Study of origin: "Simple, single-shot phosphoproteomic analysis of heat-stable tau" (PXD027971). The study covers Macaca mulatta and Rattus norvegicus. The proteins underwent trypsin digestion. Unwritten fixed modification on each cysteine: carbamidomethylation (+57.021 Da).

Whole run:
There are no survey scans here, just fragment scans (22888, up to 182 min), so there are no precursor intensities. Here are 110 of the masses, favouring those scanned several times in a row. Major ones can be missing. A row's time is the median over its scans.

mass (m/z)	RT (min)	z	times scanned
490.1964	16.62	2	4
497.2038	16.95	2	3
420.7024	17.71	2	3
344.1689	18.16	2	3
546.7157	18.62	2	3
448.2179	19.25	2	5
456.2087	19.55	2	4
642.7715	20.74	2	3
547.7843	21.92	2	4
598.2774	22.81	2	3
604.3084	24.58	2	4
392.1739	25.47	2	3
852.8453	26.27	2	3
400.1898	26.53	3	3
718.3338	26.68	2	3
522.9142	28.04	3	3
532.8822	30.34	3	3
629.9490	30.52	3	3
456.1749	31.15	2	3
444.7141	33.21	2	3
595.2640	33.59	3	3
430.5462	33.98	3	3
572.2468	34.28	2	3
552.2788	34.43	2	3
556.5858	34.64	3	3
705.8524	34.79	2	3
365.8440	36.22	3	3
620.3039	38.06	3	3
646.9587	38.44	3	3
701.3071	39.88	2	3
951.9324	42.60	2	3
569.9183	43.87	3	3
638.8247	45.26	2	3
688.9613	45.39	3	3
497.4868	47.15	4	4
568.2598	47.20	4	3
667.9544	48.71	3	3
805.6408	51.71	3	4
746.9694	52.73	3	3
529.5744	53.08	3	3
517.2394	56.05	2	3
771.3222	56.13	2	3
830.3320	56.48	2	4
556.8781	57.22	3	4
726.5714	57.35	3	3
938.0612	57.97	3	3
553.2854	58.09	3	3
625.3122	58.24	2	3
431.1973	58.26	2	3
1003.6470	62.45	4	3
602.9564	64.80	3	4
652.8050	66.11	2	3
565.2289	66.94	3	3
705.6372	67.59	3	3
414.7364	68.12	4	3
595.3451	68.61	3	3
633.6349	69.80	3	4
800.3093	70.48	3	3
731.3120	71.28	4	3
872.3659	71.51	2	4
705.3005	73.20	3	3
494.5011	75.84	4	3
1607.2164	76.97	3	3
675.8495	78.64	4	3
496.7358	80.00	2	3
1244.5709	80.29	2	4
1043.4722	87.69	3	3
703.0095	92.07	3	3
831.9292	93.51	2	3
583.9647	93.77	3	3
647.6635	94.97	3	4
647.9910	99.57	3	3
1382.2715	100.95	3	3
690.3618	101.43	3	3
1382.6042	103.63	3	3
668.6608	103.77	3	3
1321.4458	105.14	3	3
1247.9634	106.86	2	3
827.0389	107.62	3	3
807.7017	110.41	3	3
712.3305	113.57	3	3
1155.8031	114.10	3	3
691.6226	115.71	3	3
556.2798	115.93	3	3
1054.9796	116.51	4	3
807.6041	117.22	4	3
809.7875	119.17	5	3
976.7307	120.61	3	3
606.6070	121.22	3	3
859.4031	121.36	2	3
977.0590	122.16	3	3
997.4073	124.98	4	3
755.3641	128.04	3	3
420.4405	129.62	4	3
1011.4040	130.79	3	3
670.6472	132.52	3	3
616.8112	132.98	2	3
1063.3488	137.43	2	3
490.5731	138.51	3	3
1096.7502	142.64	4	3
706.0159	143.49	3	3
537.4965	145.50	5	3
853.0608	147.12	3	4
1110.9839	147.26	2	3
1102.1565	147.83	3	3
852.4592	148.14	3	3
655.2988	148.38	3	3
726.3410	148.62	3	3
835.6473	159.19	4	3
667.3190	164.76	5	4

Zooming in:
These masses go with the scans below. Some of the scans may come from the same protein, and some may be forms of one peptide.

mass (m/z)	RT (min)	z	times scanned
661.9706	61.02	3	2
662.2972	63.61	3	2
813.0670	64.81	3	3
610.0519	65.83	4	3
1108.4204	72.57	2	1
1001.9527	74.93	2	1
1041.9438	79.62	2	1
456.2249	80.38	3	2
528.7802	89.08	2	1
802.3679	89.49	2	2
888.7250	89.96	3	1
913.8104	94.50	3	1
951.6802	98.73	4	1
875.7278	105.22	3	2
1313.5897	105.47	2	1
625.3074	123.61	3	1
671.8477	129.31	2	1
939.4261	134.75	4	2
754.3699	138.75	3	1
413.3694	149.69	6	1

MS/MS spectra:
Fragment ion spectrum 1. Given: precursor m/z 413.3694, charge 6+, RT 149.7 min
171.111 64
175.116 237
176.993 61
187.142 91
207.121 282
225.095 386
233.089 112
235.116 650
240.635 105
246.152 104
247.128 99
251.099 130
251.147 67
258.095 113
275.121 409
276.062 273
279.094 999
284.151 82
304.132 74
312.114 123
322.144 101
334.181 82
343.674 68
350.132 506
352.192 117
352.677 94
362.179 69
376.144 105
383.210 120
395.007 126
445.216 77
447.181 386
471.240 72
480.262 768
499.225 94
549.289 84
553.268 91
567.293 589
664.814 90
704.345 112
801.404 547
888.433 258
Match: YDAPPPTLHHHSPHSPHSPHAR
Match probability: 99%
Ion assignments:
175.12	y1
246.15	y2
383.21	y3
480.26	y4
240.64	y4 2+
567.29	y5
284.15	y5 2+
704.35	y6
352.68	y6 2+
801.40	y7
888.43	y8
279.09	b2
350.13	b3
447.18	b4
549.29	y5-H2O
343.67	y6-H2O 2+
553.27	y10-NH3 2+
664.81	y12-H2O 2+
251.10	a2
207.12	int PH-CO
225.10	int HS
235.12	int PH
247.13	int HH-CO
251.15	int LH
275.12	int HH
322.14	int HSP
334.18	int TLH-H2O
352.19	int TLH

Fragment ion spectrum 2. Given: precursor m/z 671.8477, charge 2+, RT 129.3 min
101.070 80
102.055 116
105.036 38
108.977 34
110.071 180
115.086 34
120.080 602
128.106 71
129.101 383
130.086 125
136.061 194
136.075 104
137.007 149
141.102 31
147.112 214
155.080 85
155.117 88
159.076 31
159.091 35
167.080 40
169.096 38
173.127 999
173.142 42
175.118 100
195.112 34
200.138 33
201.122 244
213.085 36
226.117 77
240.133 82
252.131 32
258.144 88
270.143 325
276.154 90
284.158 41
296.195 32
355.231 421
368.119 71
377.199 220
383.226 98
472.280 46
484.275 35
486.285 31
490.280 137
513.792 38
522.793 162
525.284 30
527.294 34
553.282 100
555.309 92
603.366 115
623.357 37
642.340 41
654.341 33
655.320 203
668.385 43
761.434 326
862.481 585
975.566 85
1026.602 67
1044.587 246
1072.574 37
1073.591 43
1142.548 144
Match: SIS[Phospho]LTSALLTEK
Match probability: 50%
Not ruled out: SIS[Phospho]ITSALLTEK (50%)
The sequence fits with Ile and with Leu.
Ion assignments (first sequence):
147.11	y1
276.15	y2
377.20	y3
490.28	y4
603.37	y5
761.43	y7
862.48	y8
975.57	y9
201.12	b2
368.12	b3
129.10	y1-H2O
130.09	y1-NH3
258.14	y2-H2O
1044.59	y10-H3PO4
522.79	y10-H3PO4 2+
270.14	b3-H3PO4
383.23	b4-H3PO4
484.28	b5-H3PO4
642.34	b7-H3PO4
173.13	a2
159.08	int SA
102.06	imm. E

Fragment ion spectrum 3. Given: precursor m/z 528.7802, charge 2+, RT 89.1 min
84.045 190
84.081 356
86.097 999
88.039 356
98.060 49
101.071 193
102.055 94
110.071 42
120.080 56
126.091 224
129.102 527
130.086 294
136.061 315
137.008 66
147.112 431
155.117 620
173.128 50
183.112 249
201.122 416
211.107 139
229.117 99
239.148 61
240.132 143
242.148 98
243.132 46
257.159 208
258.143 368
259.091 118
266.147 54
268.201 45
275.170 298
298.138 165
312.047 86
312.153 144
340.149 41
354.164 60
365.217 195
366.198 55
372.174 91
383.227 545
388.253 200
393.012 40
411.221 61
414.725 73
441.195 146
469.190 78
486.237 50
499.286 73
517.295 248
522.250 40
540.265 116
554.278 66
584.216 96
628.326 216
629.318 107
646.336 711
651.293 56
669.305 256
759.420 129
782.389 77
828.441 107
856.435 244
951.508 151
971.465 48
Match: unidentified

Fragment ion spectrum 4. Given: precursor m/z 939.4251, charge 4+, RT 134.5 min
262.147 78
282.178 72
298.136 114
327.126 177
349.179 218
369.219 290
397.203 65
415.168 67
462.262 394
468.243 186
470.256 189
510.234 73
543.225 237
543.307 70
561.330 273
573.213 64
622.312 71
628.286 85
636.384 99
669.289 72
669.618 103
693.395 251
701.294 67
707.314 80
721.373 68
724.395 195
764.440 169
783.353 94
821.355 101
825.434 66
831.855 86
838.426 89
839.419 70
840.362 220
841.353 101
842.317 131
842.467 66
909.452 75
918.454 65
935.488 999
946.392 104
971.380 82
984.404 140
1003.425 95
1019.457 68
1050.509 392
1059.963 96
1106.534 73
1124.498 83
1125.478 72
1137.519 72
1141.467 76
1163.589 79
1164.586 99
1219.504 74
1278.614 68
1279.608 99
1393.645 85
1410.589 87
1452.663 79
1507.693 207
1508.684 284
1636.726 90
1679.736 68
Match: unknown

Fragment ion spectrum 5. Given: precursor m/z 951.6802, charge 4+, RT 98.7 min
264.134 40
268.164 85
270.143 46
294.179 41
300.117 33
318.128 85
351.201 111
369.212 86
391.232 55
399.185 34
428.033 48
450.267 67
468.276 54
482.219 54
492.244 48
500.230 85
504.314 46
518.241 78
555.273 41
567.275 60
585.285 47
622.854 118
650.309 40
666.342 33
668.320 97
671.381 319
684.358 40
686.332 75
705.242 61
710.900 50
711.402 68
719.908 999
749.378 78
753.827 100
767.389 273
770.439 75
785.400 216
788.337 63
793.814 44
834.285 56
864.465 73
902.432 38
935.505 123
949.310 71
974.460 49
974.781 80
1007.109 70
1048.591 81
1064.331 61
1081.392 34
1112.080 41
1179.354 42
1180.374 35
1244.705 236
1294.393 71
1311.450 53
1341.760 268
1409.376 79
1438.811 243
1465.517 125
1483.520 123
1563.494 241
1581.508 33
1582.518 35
Match: TVSETPAVPPVS[Phospho]EDEDDDDDATPPPVIAPRPEHTK
Match probability: 85%
Ion assignments:
864.47	y7
935.51	y8
1048.59	y9
1244.71	y11
622.85	y11 2+
1341.76	y12
671.38	y12 2+
1438.81	y13
719.91	y13 2+
770.44	y14 2+
1007.11	y27 3+
518.24	b5
686.33	b7
785.40	b8
710.90	y13-H2O 2+
711.40	y13-NH3 2+
270.14	b3-H2O
399.19	b4-H2O
500.23	b5-H2O
668.32	b7-H2O
767.39	b8-H2O
268.16	int PAV
294.18	int VPP
300.12	int SET-H2O
318.13	int SET
369.21	int TPAV
391.23	int PPPV
504.31	int PPPVI
705.24	int PPVS[Phospho]ED

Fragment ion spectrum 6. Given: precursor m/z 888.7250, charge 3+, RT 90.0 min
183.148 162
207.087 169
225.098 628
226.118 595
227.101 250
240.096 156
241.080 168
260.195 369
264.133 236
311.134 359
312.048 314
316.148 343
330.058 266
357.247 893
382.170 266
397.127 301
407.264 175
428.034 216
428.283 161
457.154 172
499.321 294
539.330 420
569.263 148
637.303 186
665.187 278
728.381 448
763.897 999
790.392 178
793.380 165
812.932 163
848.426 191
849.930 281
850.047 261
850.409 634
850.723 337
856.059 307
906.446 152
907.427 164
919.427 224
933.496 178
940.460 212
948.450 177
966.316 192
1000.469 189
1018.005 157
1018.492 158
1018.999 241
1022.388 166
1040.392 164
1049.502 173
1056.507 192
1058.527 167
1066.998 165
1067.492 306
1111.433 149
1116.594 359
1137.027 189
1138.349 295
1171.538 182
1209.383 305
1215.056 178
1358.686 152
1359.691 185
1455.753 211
Match: HSS[Phospho]TGDSVDGDAPPGERNPEATFLK
Match probability: 70%
Not ruled out: HSST[Phospho]GDSVDGDAPPGERNPEATFLK (15%)
Too few site-determining ions to place the modification firmly.
Ion assignments (first sequence):
260.20	y2
407.26	y3
1358.69	y12
1455.75	y13
728.38	y13 2+
763.90	y14 2+
849.93	y16 2+
907.43	y17 2+
1000.47	y19 2+
1137.03	y22 2+
225.10	b2
665.19	b6
966.32	b9
1138.35	b11
1209.38	b12
948.45	y18-NH3 2+
1049.50	y20-NH3 2+
1171.54	y23-H3PO4 2+
1215.06	y24-H3PO4 2+
207.09	b2-H2O
1040.39	b11-H3PO4
1111.43	b12-H3PO4
856.06	parent-H3PO4 3+
1359.69	y12 13C

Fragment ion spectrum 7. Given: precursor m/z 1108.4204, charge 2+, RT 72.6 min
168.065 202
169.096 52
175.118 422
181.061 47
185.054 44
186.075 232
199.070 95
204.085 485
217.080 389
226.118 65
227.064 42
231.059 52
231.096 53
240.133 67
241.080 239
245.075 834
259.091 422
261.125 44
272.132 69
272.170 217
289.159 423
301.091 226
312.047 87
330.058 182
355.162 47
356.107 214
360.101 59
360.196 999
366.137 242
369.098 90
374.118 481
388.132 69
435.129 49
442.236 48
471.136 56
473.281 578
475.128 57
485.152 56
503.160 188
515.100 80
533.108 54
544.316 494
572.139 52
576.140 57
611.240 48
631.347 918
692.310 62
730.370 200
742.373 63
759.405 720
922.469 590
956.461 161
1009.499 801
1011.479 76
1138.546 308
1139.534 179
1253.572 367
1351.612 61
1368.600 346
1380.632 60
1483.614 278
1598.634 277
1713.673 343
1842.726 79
Match: DEEEDDDDDESYQSALANR
Match probability: 99%
Ion assignments:
175.12	y1
289.16	y2
360.20	y3
473.28	y4
544.32	y5
631.35	y6
759.41	y7
922.47	y8
1009.50	y9
1138.55	y10
1253.57	y11
1368.60	y12
1483.61	y13
1598.63	y14
1713.67	y15
1842.73	y16
245.08	b2
374.12	b3
503.16	b4
272.13	y2-NH3
742.37	y7-NH3
227.06	b2-H2O
356.11	b3-H2O
485.15	b4-H2O
217.08	a2
231.06	int DD
231.10	int EE-CO
241.08	int EE-H2O
259.09	int EE
360.10	int EDD
388.13	int EEE
475.13	int EDDD

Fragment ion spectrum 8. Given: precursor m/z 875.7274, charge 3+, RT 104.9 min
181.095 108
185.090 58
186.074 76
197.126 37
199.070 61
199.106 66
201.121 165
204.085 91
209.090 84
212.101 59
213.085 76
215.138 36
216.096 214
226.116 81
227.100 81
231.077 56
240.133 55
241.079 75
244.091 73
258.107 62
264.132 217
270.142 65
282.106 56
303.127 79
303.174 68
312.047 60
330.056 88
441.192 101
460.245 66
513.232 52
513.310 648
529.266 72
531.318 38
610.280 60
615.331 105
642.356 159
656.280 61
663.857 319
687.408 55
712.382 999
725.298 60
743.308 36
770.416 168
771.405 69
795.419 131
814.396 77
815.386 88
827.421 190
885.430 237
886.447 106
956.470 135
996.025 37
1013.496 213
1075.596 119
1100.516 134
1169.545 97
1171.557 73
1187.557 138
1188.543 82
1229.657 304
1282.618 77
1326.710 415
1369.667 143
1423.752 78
Match: TNSPDLDSQSLS[Phospho]LSSGADQEPLQR
Match probability: 65%
Not ruled out: TNSPDLDSQSLSLS[Phospho]SGADQEPLQR (15%); TNSPDLDSQS[Phospho]LSLSSGADQEPLQR (10%); TNSPDLDS[Phospho]QSLSLSSGADQEPLQR (5%)
Too few site-determining ions to place the modification firmly.
Ion assignments (first sequence):
303.17	y2
513.31	y4
642.36	y5
770.42	y6
885.43	y7
956.47	y8
1013.50	y9
1100.52	y10
1187.56	y11
216.10	b2
303.13	b3
743.31	b7
1169.55	y11-H2O
1282.62	y12-H2O
1369.67	y13-H3PO4
199.07	b2-NH3
610.28	b6-H2O
725.30	b7-H2O
244.09	int GAD
441.19	int PDLD
656.28	int PDLDSQ

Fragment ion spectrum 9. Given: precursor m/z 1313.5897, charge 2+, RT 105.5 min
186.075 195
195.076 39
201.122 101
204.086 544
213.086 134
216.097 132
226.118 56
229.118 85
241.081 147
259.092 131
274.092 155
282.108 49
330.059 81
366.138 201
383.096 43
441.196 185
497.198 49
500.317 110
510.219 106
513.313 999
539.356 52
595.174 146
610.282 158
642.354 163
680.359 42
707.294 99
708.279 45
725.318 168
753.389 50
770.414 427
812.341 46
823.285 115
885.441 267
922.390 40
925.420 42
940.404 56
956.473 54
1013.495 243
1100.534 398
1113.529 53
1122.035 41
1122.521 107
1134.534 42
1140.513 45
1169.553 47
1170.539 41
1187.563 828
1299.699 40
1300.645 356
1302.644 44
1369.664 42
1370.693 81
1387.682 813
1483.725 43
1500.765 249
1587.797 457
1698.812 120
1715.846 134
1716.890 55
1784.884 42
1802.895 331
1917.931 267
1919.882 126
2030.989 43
Match: TNS[Phospho]PDLDSQSLSLSSGADQEPLQR as its M+1 isotope
Match probability: 99%
Ion assignments:
513.31	y4
642.35	y5
770.41	y6
885.44	y7
956.47	y8
1013.50	y9
1100.53	y10
1187.56	y11
1300.65	y12
1387.68	y13
1500.77	y14
1587.80	y15
1715.85	y16
1802.90	y17
1917.93	y18
2030.99	y19
1122.04	y21 2+
216.10	b2
383.10	b3
595.17	b5
823.29	b7
753.39	y6-NH3
1169.55	y11-H2O
1170.54	y11-NH3
1369.66	y13-H2O
1483.73	y14-NH3
1698.81	y16-NH3
1784.88	y17-H2O
1113.53	y21-NH3 2+
497.20	b5-H3PO4
610.28	b6-H3PO4
725.32	b7-H3PO4
812.34	b8-H3PO4
940.40	b9-H3PO4
1140.51	b11-H3PO4
201.12	int SL
213.09	int PD
229.12	int DL
441.20	int PDLD

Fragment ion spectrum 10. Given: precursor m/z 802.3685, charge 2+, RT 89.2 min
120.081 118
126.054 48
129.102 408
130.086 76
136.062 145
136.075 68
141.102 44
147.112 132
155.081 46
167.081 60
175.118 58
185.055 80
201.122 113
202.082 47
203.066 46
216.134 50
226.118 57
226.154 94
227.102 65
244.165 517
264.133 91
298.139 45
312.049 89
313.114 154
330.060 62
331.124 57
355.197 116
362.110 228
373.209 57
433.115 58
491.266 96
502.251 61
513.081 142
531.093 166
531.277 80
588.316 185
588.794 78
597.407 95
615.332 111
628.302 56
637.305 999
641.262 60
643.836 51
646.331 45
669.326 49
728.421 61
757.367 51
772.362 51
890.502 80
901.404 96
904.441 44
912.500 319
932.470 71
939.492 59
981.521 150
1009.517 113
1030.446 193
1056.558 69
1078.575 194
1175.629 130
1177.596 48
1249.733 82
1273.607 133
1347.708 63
Match: DSQPPS[Phospho]PSLLEEPK
Match probability: 99%
Ion assignments:
147.11	y1
244.17	y2
373.21	y3
502.25	y4
615.33	y5
728.42	y6
912.50	y8
1273.61	y11
637.31	y11 2+
203.07	b2
331.12	b3
129.10	y1-H2O
130.09	y1-NH3
226.15	y2-H2O
355.20	y3-H2O
981.52	y9-H3PO4
491.27	y9-H3PO4 2+
1078.58	y10-H3PO4
1175.63	y11-H3PO4
588.32	y11-H3PO4 2+
628.30	y11-H2O 2+
185.06	b2-H2O
313.11	b3-H2O
201.12	int SL
226.12	int QP
227.10	int EP
362.11	int PPS[Phospho]

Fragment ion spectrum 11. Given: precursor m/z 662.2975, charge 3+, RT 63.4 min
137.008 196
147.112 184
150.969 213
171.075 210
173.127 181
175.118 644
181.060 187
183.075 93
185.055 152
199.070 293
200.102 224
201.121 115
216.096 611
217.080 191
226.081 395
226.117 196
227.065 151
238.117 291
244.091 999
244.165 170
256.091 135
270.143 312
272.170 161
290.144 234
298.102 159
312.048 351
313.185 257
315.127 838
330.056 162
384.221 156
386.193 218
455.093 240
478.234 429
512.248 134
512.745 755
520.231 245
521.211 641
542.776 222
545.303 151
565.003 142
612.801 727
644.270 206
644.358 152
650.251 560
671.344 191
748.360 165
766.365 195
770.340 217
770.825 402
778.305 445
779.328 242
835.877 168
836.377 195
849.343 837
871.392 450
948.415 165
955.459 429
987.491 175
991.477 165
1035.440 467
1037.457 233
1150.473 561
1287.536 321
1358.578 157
Match: NEAIQAAHDSVAQEGQ[Deamidated]CR
Match probability: 95%
Ion assignments:
175.12	y1
521.21	y4
650.25	y5
778.31	y6
849.34	y7
948.42	y8
1035.44	y9
1150.47	y10
1287.54	y11
644.27	y11 2+
1358.58	y12
779.33	y14 2+
835.88	y15 2+
871.39	y16 2+
244.09	b2
315.13	b3
1037.46	b10
770.34	y14-H2O 2+
770.83	y14-NH3 2+
226.08	b2-H2O
227.07	b2-NH3
298.10	b3-NH3
216.10	a2
200.10	int QA
313.19	int AIQ
384.22	int AIQA
836.38	y15 2+ 13C

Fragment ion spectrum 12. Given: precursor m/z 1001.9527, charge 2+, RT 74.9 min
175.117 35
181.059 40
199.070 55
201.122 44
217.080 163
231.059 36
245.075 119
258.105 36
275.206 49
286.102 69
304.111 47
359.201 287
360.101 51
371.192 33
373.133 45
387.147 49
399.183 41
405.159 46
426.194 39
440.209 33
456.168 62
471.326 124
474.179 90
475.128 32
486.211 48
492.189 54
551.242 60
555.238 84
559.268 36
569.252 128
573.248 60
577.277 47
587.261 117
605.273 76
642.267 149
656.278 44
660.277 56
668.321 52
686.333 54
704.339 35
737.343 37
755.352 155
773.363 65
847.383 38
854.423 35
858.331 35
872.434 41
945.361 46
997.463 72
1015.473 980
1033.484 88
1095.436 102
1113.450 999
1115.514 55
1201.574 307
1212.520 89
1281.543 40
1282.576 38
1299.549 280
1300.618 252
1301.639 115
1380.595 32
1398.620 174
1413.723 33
Match: TSSESIVSVPASSTSGS[Phospho]PSR
Match probability: 70%
Not ruled out: TSSESIVSVPASSTS[Phospho]GSPSR (15%); TSSESIVSVPASS[Phospho]TSGSPSR (5%)
Too few site-determining ions to place the modification firmly.
Ion assignments (first sequence):
175.12	y1
359.20	y3
858.33	y8
945.36	y9
1113.45	y11
1212.52	y12
1299.55	y13
1398.62	y14
405.16	b4
492.19	b5
605.27	b6
704.34	b7
847.38	y9-H3PO4
1015.47	y11-H3PO4
1095.44	y11-H2O
1201.57	y13-H3PO4
1281.54	y13-H2O
1380.60	y14-H2O
1413.72	y15-H3PO4
258.11	b3-H2O
387.15	b4-H2O
474.18	b5-H2O
587.26	b6-H2O
686.33	b7-H2O
773.36	b8-H2O
872.43	b9-H2O
577.28	a6
199.07	int SE-H2O
201.12	int SI
217.08	int SE
286.10	int SSE-H2O
304.11	int SSE

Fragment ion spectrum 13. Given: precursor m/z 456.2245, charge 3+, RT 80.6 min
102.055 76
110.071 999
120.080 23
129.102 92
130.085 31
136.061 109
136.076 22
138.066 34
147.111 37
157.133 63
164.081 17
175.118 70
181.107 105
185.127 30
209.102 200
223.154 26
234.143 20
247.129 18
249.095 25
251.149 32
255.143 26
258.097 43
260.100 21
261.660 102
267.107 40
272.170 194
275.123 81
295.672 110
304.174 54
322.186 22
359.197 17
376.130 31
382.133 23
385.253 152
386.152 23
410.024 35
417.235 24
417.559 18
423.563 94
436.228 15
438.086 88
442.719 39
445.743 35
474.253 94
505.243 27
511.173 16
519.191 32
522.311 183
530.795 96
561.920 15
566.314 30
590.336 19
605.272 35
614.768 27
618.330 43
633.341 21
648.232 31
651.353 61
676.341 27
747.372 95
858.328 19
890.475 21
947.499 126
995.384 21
Match: HALGGS[Phospho]LEHLPR
Match probability: 99%
Ion assignments:
175.12	y1
272.17	y2
385.25	y3
522.31	y4
261.66	y4 2+
651.35	y5
209.10	b2
322.19	b3
436.23	b5
255.14	y2-NH3
633.34	y5-H2O
417.24	y7-H3PO4 2+
890.48	y8-H3PO4
445.74	y8-H3PO4 2+
947.50	y9-H3PO4
474.25	y9-H3PO4 2+
530.80	y10-H3PO4 2+
566.31	y11-H3PO4 2+
304.17	b3-H2O
618.33	b7-H3PO4
747.37	b8-H3PO4
442.72	b9-H3PO4 2+
181.11	a2
423.56	parent-H3PO4 3+
157.13	int AL-CO
185.13	int AL
223.15	int HL-CO
249.10	int EH-H2O
251.15	int HL
267.11	int EH
102.06	imm. E
110.07	imm. H

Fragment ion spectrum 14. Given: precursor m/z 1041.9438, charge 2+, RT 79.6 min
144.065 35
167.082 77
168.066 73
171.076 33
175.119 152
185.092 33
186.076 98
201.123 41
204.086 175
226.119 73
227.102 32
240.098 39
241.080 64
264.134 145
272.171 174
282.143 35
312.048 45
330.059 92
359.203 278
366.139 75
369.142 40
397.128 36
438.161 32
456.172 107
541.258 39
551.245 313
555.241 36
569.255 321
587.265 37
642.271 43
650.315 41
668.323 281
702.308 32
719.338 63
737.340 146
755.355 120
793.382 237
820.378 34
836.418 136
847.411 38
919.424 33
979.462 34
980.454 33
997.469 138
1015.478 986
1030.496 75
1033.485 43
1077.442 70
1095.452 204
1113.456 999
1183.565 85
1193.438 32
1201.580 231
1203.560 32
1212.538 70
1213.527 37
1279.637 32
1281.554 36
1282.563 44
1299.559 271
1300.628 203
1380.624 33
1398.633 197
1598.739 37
Match: TS[Phospho]SESIVSVPASSTSGS[Phospho]PSR
Match probability: 35%
Not ruled out: T[Phospho]SSESIVSVPASSTSGS[Phospho]PSR (15%); TSS[Phospho]ESIVSVPASSTSGS[Phospho]PSR (10%); TS[Phospho]SESIVSVPASSTS[Phospho]GSPSR (5%)
Too few site-determining ions to place the modification firmly.
Ion assignments (first sequence):
175.12	y1
359.20	y3
1113.46	y11
1299.56	y13
1398.63	y14
1598.74	y16
1015.48	y11-H3PO4
1095.45	y11-H2O
1201.58	y13-H3PO4
1281.55	y13-H2O
1380.62	y14-H2O
171.08	b2-H3PO4
587.27	b6-H3PO4
167.08	int PS-H2O
185.09	int PS
201.12	int SI
1282.56	y13-H2O 13C

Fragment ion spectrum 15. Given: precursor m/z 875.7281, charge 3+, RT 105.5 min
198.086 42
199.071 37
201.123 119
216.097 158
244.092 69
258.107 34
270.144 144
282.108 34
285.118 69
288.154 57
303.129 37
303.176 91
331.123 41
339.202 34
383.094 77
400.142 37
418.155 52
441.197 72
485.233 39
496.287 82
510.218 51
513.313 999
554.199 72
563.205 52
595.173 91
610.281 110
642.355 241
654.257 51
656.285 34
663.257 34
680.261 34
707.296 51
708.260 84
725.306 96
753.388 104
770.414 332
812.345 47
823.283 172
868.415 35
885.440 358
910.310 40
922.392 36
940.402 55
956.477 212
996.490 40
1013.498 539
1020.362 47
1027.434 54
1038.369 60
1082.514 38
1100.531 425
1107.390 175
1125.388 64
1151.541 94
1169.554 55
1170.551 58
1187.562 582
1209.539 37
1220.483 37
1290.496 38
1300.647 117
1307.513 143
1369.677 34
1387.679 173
Match: TNS[Phospho]PDLDSQSLSLSSGADQEPLQR
Match probability: 99%
Ion assignments:
303.18	y2
513.31	y4
642.36	y5
770.41	y6
885.44	y7
956.48	y8
1013.50	y9
1100.53	y10
1187.56	y11
1300.65	y12
1387.68	y13
216.10	b2
383.09	b3
595.17	b5
708.26	b6
823.28	b7
910.31	b8
1038.37	b9
496.29	y4-NH3
753.39	y6-NH3
868.42	y7-NH3
1082.51	y10-H2O
1169.55	y11-H2O
1369.68	y13-H2O
198.09	b2-H2O
199.07	b2-NH3
285.12	b3-H3PO4
610.28	b6-H3PO4
725.31	b7-H3PO4
812.35	b8-H3PO4
940.40	b9-H3PO4
1020.36	b9-H2O
1027.43	b10-H3PO4
1107.39	b10-H2O
1220.48	b11-H2O
1307.51	b12-H2O
680.26	a6
201.12	int SL
244.09	int DQ
258.11	int QE
270.14	int SLS-H2O
288.15	int SLS
303.13	int SQS
331.12	int DSQ
339.20	int PLQ
418.16	int DSQS
441.20	int PDLD
656.29	int PDLDSQ
1170.55	y11-H2O 13C

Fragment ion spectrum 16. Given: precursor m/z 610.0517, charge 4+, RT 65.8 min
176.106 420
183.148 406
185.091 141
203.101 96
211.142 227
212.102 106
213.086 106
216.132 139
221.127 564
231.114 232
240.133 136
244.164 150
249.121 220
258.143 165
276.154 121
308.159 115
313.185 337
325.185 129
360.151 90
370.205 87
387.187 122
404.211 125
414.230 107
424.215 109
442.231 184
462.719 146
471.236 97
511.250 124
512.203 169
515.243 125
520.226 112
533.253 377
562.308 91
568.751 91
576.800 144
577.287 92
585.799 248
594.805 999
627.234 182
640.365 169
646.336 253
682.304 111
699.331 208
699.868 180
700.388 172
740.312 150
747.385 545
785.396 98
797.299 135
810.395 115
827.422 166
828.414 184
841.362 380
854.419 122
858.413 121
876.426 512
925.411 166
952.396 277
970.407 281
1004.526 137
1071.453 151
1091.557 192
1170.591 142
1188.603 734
Match: no peptide assigned

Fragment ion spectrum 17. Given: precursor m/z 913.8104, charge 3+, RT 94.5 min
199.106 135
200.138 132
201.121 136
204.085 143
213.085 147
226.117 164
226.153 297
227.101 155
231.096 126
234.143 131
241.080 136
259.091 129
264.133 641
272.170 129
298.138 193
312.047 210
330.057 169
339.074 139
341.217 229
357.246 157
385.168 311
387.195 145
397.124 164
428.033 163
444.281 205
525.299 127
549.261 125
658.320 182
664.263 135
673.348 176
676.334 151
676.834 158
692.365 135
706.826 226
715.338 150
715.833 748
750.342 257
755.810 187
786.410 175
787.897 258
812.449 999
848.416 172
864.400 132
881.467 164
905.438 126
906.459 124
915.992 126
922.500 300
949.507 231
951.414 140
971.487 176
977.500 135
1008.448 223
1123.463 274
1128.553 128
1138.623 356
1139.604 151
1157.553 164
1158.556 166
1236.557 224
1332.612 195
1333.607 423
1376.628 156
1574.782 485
Match: TPLSMQKPALAPKPASQT[Phospho]PPSSPLSK
Match probability: 65%
Not ruled out: TPLSMQKPALAPKPAS[Phospho]QTPPSSPLSK (20%)
Too few site-determining ions to place the modification firmly.
Ion assignments (first sequence):
234.14	y2
444.28	y4
812.45	y8
1376.63	y13
977.50	y19 2+
199.11	b2
658.32	b6
786.41	b7
1138.62	b11
525.30	b10-H2O 2+

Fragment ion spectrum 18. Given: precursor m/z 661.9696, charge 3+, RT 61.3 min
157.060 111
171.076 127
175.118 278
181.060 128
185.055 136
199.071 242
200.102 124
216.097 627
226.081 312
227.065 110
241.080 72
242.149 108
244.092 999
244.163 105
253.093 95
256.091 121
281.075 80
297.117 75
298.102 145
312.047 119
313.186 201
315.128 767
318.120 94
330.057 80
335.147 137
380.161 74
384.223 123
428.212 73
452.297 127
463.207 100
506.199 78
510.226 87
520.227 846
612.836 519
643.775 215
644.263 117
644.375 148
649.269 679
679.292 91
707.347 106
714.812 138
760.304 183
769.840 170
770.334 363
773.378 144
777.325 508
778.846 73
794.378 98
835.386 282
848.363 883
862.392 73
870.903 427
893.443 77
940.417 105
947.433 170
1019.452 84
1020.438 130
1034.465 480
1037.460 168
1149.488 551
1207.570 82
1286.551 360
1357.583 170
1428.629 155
Relative to scan 11, this peptide measures about 0.98 Da lighter. Shared peaks include scan 11's b2, b3, b10 and y1. Moved by the same mass: that scan's y4 to 520.23, y5 to 649.27, y6 to 777.33, y7 to 848.36, y8 to 947.43.
Match: NEAIQAAHDSVAQEGQCR
Match probability: 99%
Ion assignments:
175.12	y1
335.15	y2
463.21	y3
520.23	y4
649.27	y5
777.33	y6
848.36	y7
947.43	y8
1034.47	y9
1149.49	y10
1286.55	y11
643.78	y11 2+
1357.58	y12
679.29	y12 2+
1428.63	y13
714.81	y13 2+
778.85	y14 2+
835.39	y15 2+
870.90	y16 2+
244.09	b2
315.13	b3
428.21	b4
1037.46	b10
1207.57	b12
318.12	y2-NH3
760.30	y6-NH3
380.16	y6-H2O 2+
769.84	y14-H2O 2+
770.33	y14-NH3 2+
862.39	y16-NH3 2+
226.08	b2-H2O
227.07	b2-NH3
297.12	b3-H2O
298.10	b3-NH3
1019.45	b10-H2O
1020.44	b10-NH3
510.23	b10-H2O 2+
216.10	a2
200.10	int QA
242.15	int IQ
253.09	int HD
313.19	int AIQ
384.22	int AIQA

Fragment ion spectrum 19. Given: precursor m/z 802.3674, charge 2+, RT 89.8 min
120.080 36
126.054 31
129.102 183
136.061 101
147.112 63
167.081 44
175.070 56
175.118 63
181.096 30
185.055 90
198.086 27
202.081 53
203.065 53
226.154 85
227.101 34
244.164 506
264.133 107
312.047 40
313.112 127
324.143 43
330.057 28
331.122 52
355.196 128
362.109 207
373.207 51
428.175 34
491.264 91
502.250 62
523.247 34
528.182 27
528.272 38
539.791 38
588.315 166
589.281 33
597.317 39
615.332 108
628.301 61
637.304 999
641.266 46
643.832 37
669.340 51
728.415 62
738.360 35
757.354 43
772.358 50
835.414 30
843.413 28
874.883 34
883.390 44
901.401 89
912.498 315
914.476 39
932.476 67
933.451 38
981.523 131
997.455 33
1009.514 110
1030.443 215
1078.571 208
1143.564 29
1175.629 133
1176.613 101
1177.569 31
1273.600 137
Same precursor as scan 10. Shared peaks include that scan's y2, y3, y4, y5, y6, y8, y11 and y11 2+.
Match: DSQPPS[Phospho]PSLLEEPK
Match probability: 99%
Ion assignments:
147.11	y1
244.16	y2
373.21	y3
502.25	y4
615.33	y5
728.42	y6
912.50	y8
1273.60	y11
637.30	y11 2+
203.07	b2
331.12	b3
428.18	b4
129.10	y1-H2O
226.15	y2-H2O
355.20	y3-H2O
597.32	y5-H2O
981.52	y9-H3PO4
491.26	y9-H3PO4 2+
1078.57	y10-H3PO4
539.79	y10-H3PO4 2+
1175.63	y11-H3PO4
588.32	y11-H3PO4 2+
628.30	y11-H2O 2+
185.06	b2-H2O
313.11	b3-H2O
175.07	a2
227.10	int EP
362.11	int PPS[Phospho]
669.34	int PSLLEE

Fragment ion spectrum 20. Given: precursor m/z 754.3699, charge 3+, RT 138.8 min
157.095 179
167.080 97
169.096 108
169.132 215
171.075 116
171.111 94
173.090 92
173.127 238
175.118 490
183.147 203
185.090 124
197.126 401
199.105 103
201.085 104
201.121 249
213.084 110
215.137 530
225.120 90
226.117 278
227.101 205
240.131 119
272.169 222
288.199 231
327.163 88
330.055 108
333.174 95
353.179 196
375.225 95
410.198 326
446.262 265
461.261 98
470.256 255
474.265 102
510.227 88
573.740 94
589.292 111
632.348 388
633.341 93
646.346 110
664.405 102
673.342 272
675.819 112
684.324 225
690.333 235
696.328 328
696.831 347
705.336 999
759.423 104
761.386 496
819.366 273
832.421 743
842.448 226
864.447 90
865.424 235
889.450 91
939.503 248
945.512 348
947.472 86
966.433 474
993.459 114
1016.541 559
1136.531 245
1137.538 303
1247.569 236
Match: SKPAPES[Phospho]PSNAVALAEWASIR
Match probability: 60%
Not ruled out: S[Phospho]KPAPESPSNAVALAEWASIR (15%); SKPAPESPS[Phospho]NAVALAEWASIR (10%)
Too few site-determining ions to place the modification firmly.
Ion assignments (first sequence):
175.12	y1
288.20	y2
375.23	y3
446.26	y4
632.35	y5
761.39	y6
832.42	y7
945.51	y8
1016.54	y9
157.10	b3 2+
573.74	b11 2+
966.43	y18-NH3 2+
199.11	b2-NH3

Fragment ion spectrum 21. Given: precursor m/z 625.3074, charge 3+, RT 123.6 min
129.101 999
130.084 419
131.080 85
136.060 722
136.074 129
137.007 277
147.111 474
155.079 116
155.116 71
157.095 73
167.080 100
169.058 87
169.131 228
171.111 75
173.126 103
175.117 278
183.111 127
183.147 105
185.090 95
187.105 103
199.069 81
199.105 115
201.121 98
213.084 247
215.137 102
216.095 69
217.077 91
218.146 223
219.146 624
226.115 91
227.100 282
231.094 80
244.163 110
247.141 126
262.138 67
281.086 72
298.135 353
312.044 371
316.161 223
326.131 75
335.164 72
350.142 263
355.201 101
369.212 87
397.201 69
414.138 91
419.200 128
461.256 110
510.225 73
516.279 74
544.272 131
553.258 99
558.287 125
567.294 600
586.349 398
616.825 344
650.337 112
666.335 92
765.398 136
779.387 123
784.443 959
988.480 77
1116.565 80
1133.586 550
Match: VFS[Phospho]LDVPDHPTPTGLAK
Match probability: 99%
Ion assignments:
147.11	y1
218.15	y2
586.35	y6
784.44	y8
461.26	y9 2+
1133.59	y11
567.29	y11 2+
616.83	y12 2+
247.14	b2
414.14	b3
129.10	y1-H2O
130.08	y1-NH3
201.12	y2-NH3
1116.57	y11-NH3
558.29	y11-H2O 2+
765.40	y15-H3PO4 2+
316.16	b3-H3PO4
544.27	b5-H3PO4
219.15	a2
171.11	int GL
185.09	int PD-CO
199.11	int PT
213.08	int PD
281.09	int S[Phospho]L
350.14	int PDH
397.20	int PTPT

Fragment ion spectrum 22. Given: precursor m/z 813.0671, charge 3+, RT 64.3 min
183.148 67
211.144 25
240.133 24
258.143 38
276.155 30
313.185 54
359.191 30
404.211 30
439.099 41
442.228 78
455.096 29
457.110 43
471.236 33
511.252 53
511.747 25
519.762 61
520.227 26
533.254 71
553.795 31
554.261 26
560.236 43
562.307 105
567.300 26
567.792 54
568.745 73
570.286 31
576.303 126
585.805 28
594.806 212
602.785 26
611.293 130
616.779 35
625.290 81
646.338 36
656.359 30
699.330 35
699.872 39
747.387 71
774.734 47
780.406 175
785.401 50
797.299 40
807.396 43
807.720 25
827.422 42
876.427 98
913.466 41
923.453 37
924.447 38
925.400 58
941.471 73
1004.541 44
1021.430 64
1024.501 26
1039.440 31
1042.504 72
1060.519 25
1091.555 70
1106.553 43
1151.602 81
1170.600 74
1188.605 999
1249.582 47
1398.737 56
Match: RKPVVS[Phospho]GSLFYTPKLEET[Phospho]PK as its M+1 isotope
Match probability: 20%
Not ruled out: RKPVVSGS[Phospho]LFYTPKLEET[Phospho]PK as its M+1 isotope (5%)
Too few site-determining ions to place the modification firmly.
Ion assignments (first sequence):
924.45	y7
511.25	y8 2+
747.39	b6
1004.54	b9
1151.60	b10
576.30	b10 2+
1091.56	y19-H3PO4 2+
567.30	b10-H2O 2+
567.79	b10-NH3 2+

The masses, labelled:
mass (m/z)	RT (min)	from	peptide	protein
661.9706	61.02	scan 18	NEAIQAAHDSVAQEGQCR	Uchl1
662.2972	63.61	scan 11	NEAIQAAHDSVAQEGQ[Deamidated]CR	Uchl1
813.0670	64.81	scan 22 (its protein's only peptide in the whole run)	RKPVVS[Phospho]GSLFYTPKLEET[Phospho]PK as its M+1 isotope (only a guess)	Brca2, if the peptide is right (rests on one peptide)
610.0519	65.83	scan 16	not assigned	-
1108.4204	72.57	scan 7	DEEEDDDDDESYQSALANR	Phactr4
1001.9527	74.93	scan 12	TSSESIVSVPASSTSGS[Phospho]PSR (site uncertain)	Ablim2
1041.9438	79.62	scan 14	TS[Phospho]SESIVSVPASSTSGS[Phospho]PSR (only a guess)	Ablim2, if the peptide is right
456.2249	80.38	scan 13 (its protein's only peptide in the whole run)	HALGGS[Phospho]LEHLPR	CCDC85A (rests on one peptide)
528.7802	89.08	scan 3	not assigned	-
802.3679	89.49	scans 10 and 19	DSQPPS[Phospho]PSLLEEPK	Cracd
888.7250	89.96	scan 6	HSS[Phospho]TGDSVDGDAPPGERNPEATFLK (site uncertain)	Cracd
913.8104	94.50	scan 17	TPLSMQKPALAPKPASQT[Phospho]PPSSPLSK (site uncertain)	Cracd
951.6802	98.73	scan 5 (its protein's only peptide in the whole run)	TVSETPAVPPVS[Phospho]EDEDDDDDATPPPVIAPRPEHTK	Pak1 (rests on one peptide)
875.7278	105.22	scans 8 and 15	TNS[Phospho]PDLDSQSLSLSSGADQEPLQR	Ablim2
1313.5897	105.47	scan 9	TNS[Phospho]PDLDSQSLSLSSGADQEPLQR as its M+1 isotope	Ablim2
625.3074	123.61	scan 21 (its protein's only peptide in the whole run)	VFS[Phospho]LDVPDHPTPTGLAK	Elfn2 (rests on one peptide)
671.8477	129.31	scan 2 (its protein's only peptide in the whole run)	SIS[Phospho]LTSALLTEK (I or L uncertain)	CLIP1 (rests on one peptide)
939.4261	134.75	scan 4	not assigned	-
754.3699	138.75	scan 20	SKPAPES[Phospho]PSNAVALAEWASIR (site uncertain)	Cracd
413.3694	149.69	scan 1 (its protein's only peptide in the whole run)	YDAPPPTLHHHSPHSPHSPHAR	Shank1 (rests on one peptide)

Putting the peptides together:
- Scans 6, 10, 17, 19 and 20: 4 peptides of Capping protein inhibiting regulator of actin dynamics (Cracd, A0ABK0LCY4, Rattus norvegicus). These scans cover residues 758-778, 978-1002, 1058-1083 and 1116-1129 of its 1336 residues.
- Scans 8, 9, 12 and 15: 2 peptides of Actin-binding LIM protein 2 (Ablim2, Q6KC51, Rattus norvegicus). These scans cover residues 278-297 and 475-498 of its 612 residues. Scan 14 may belong here too.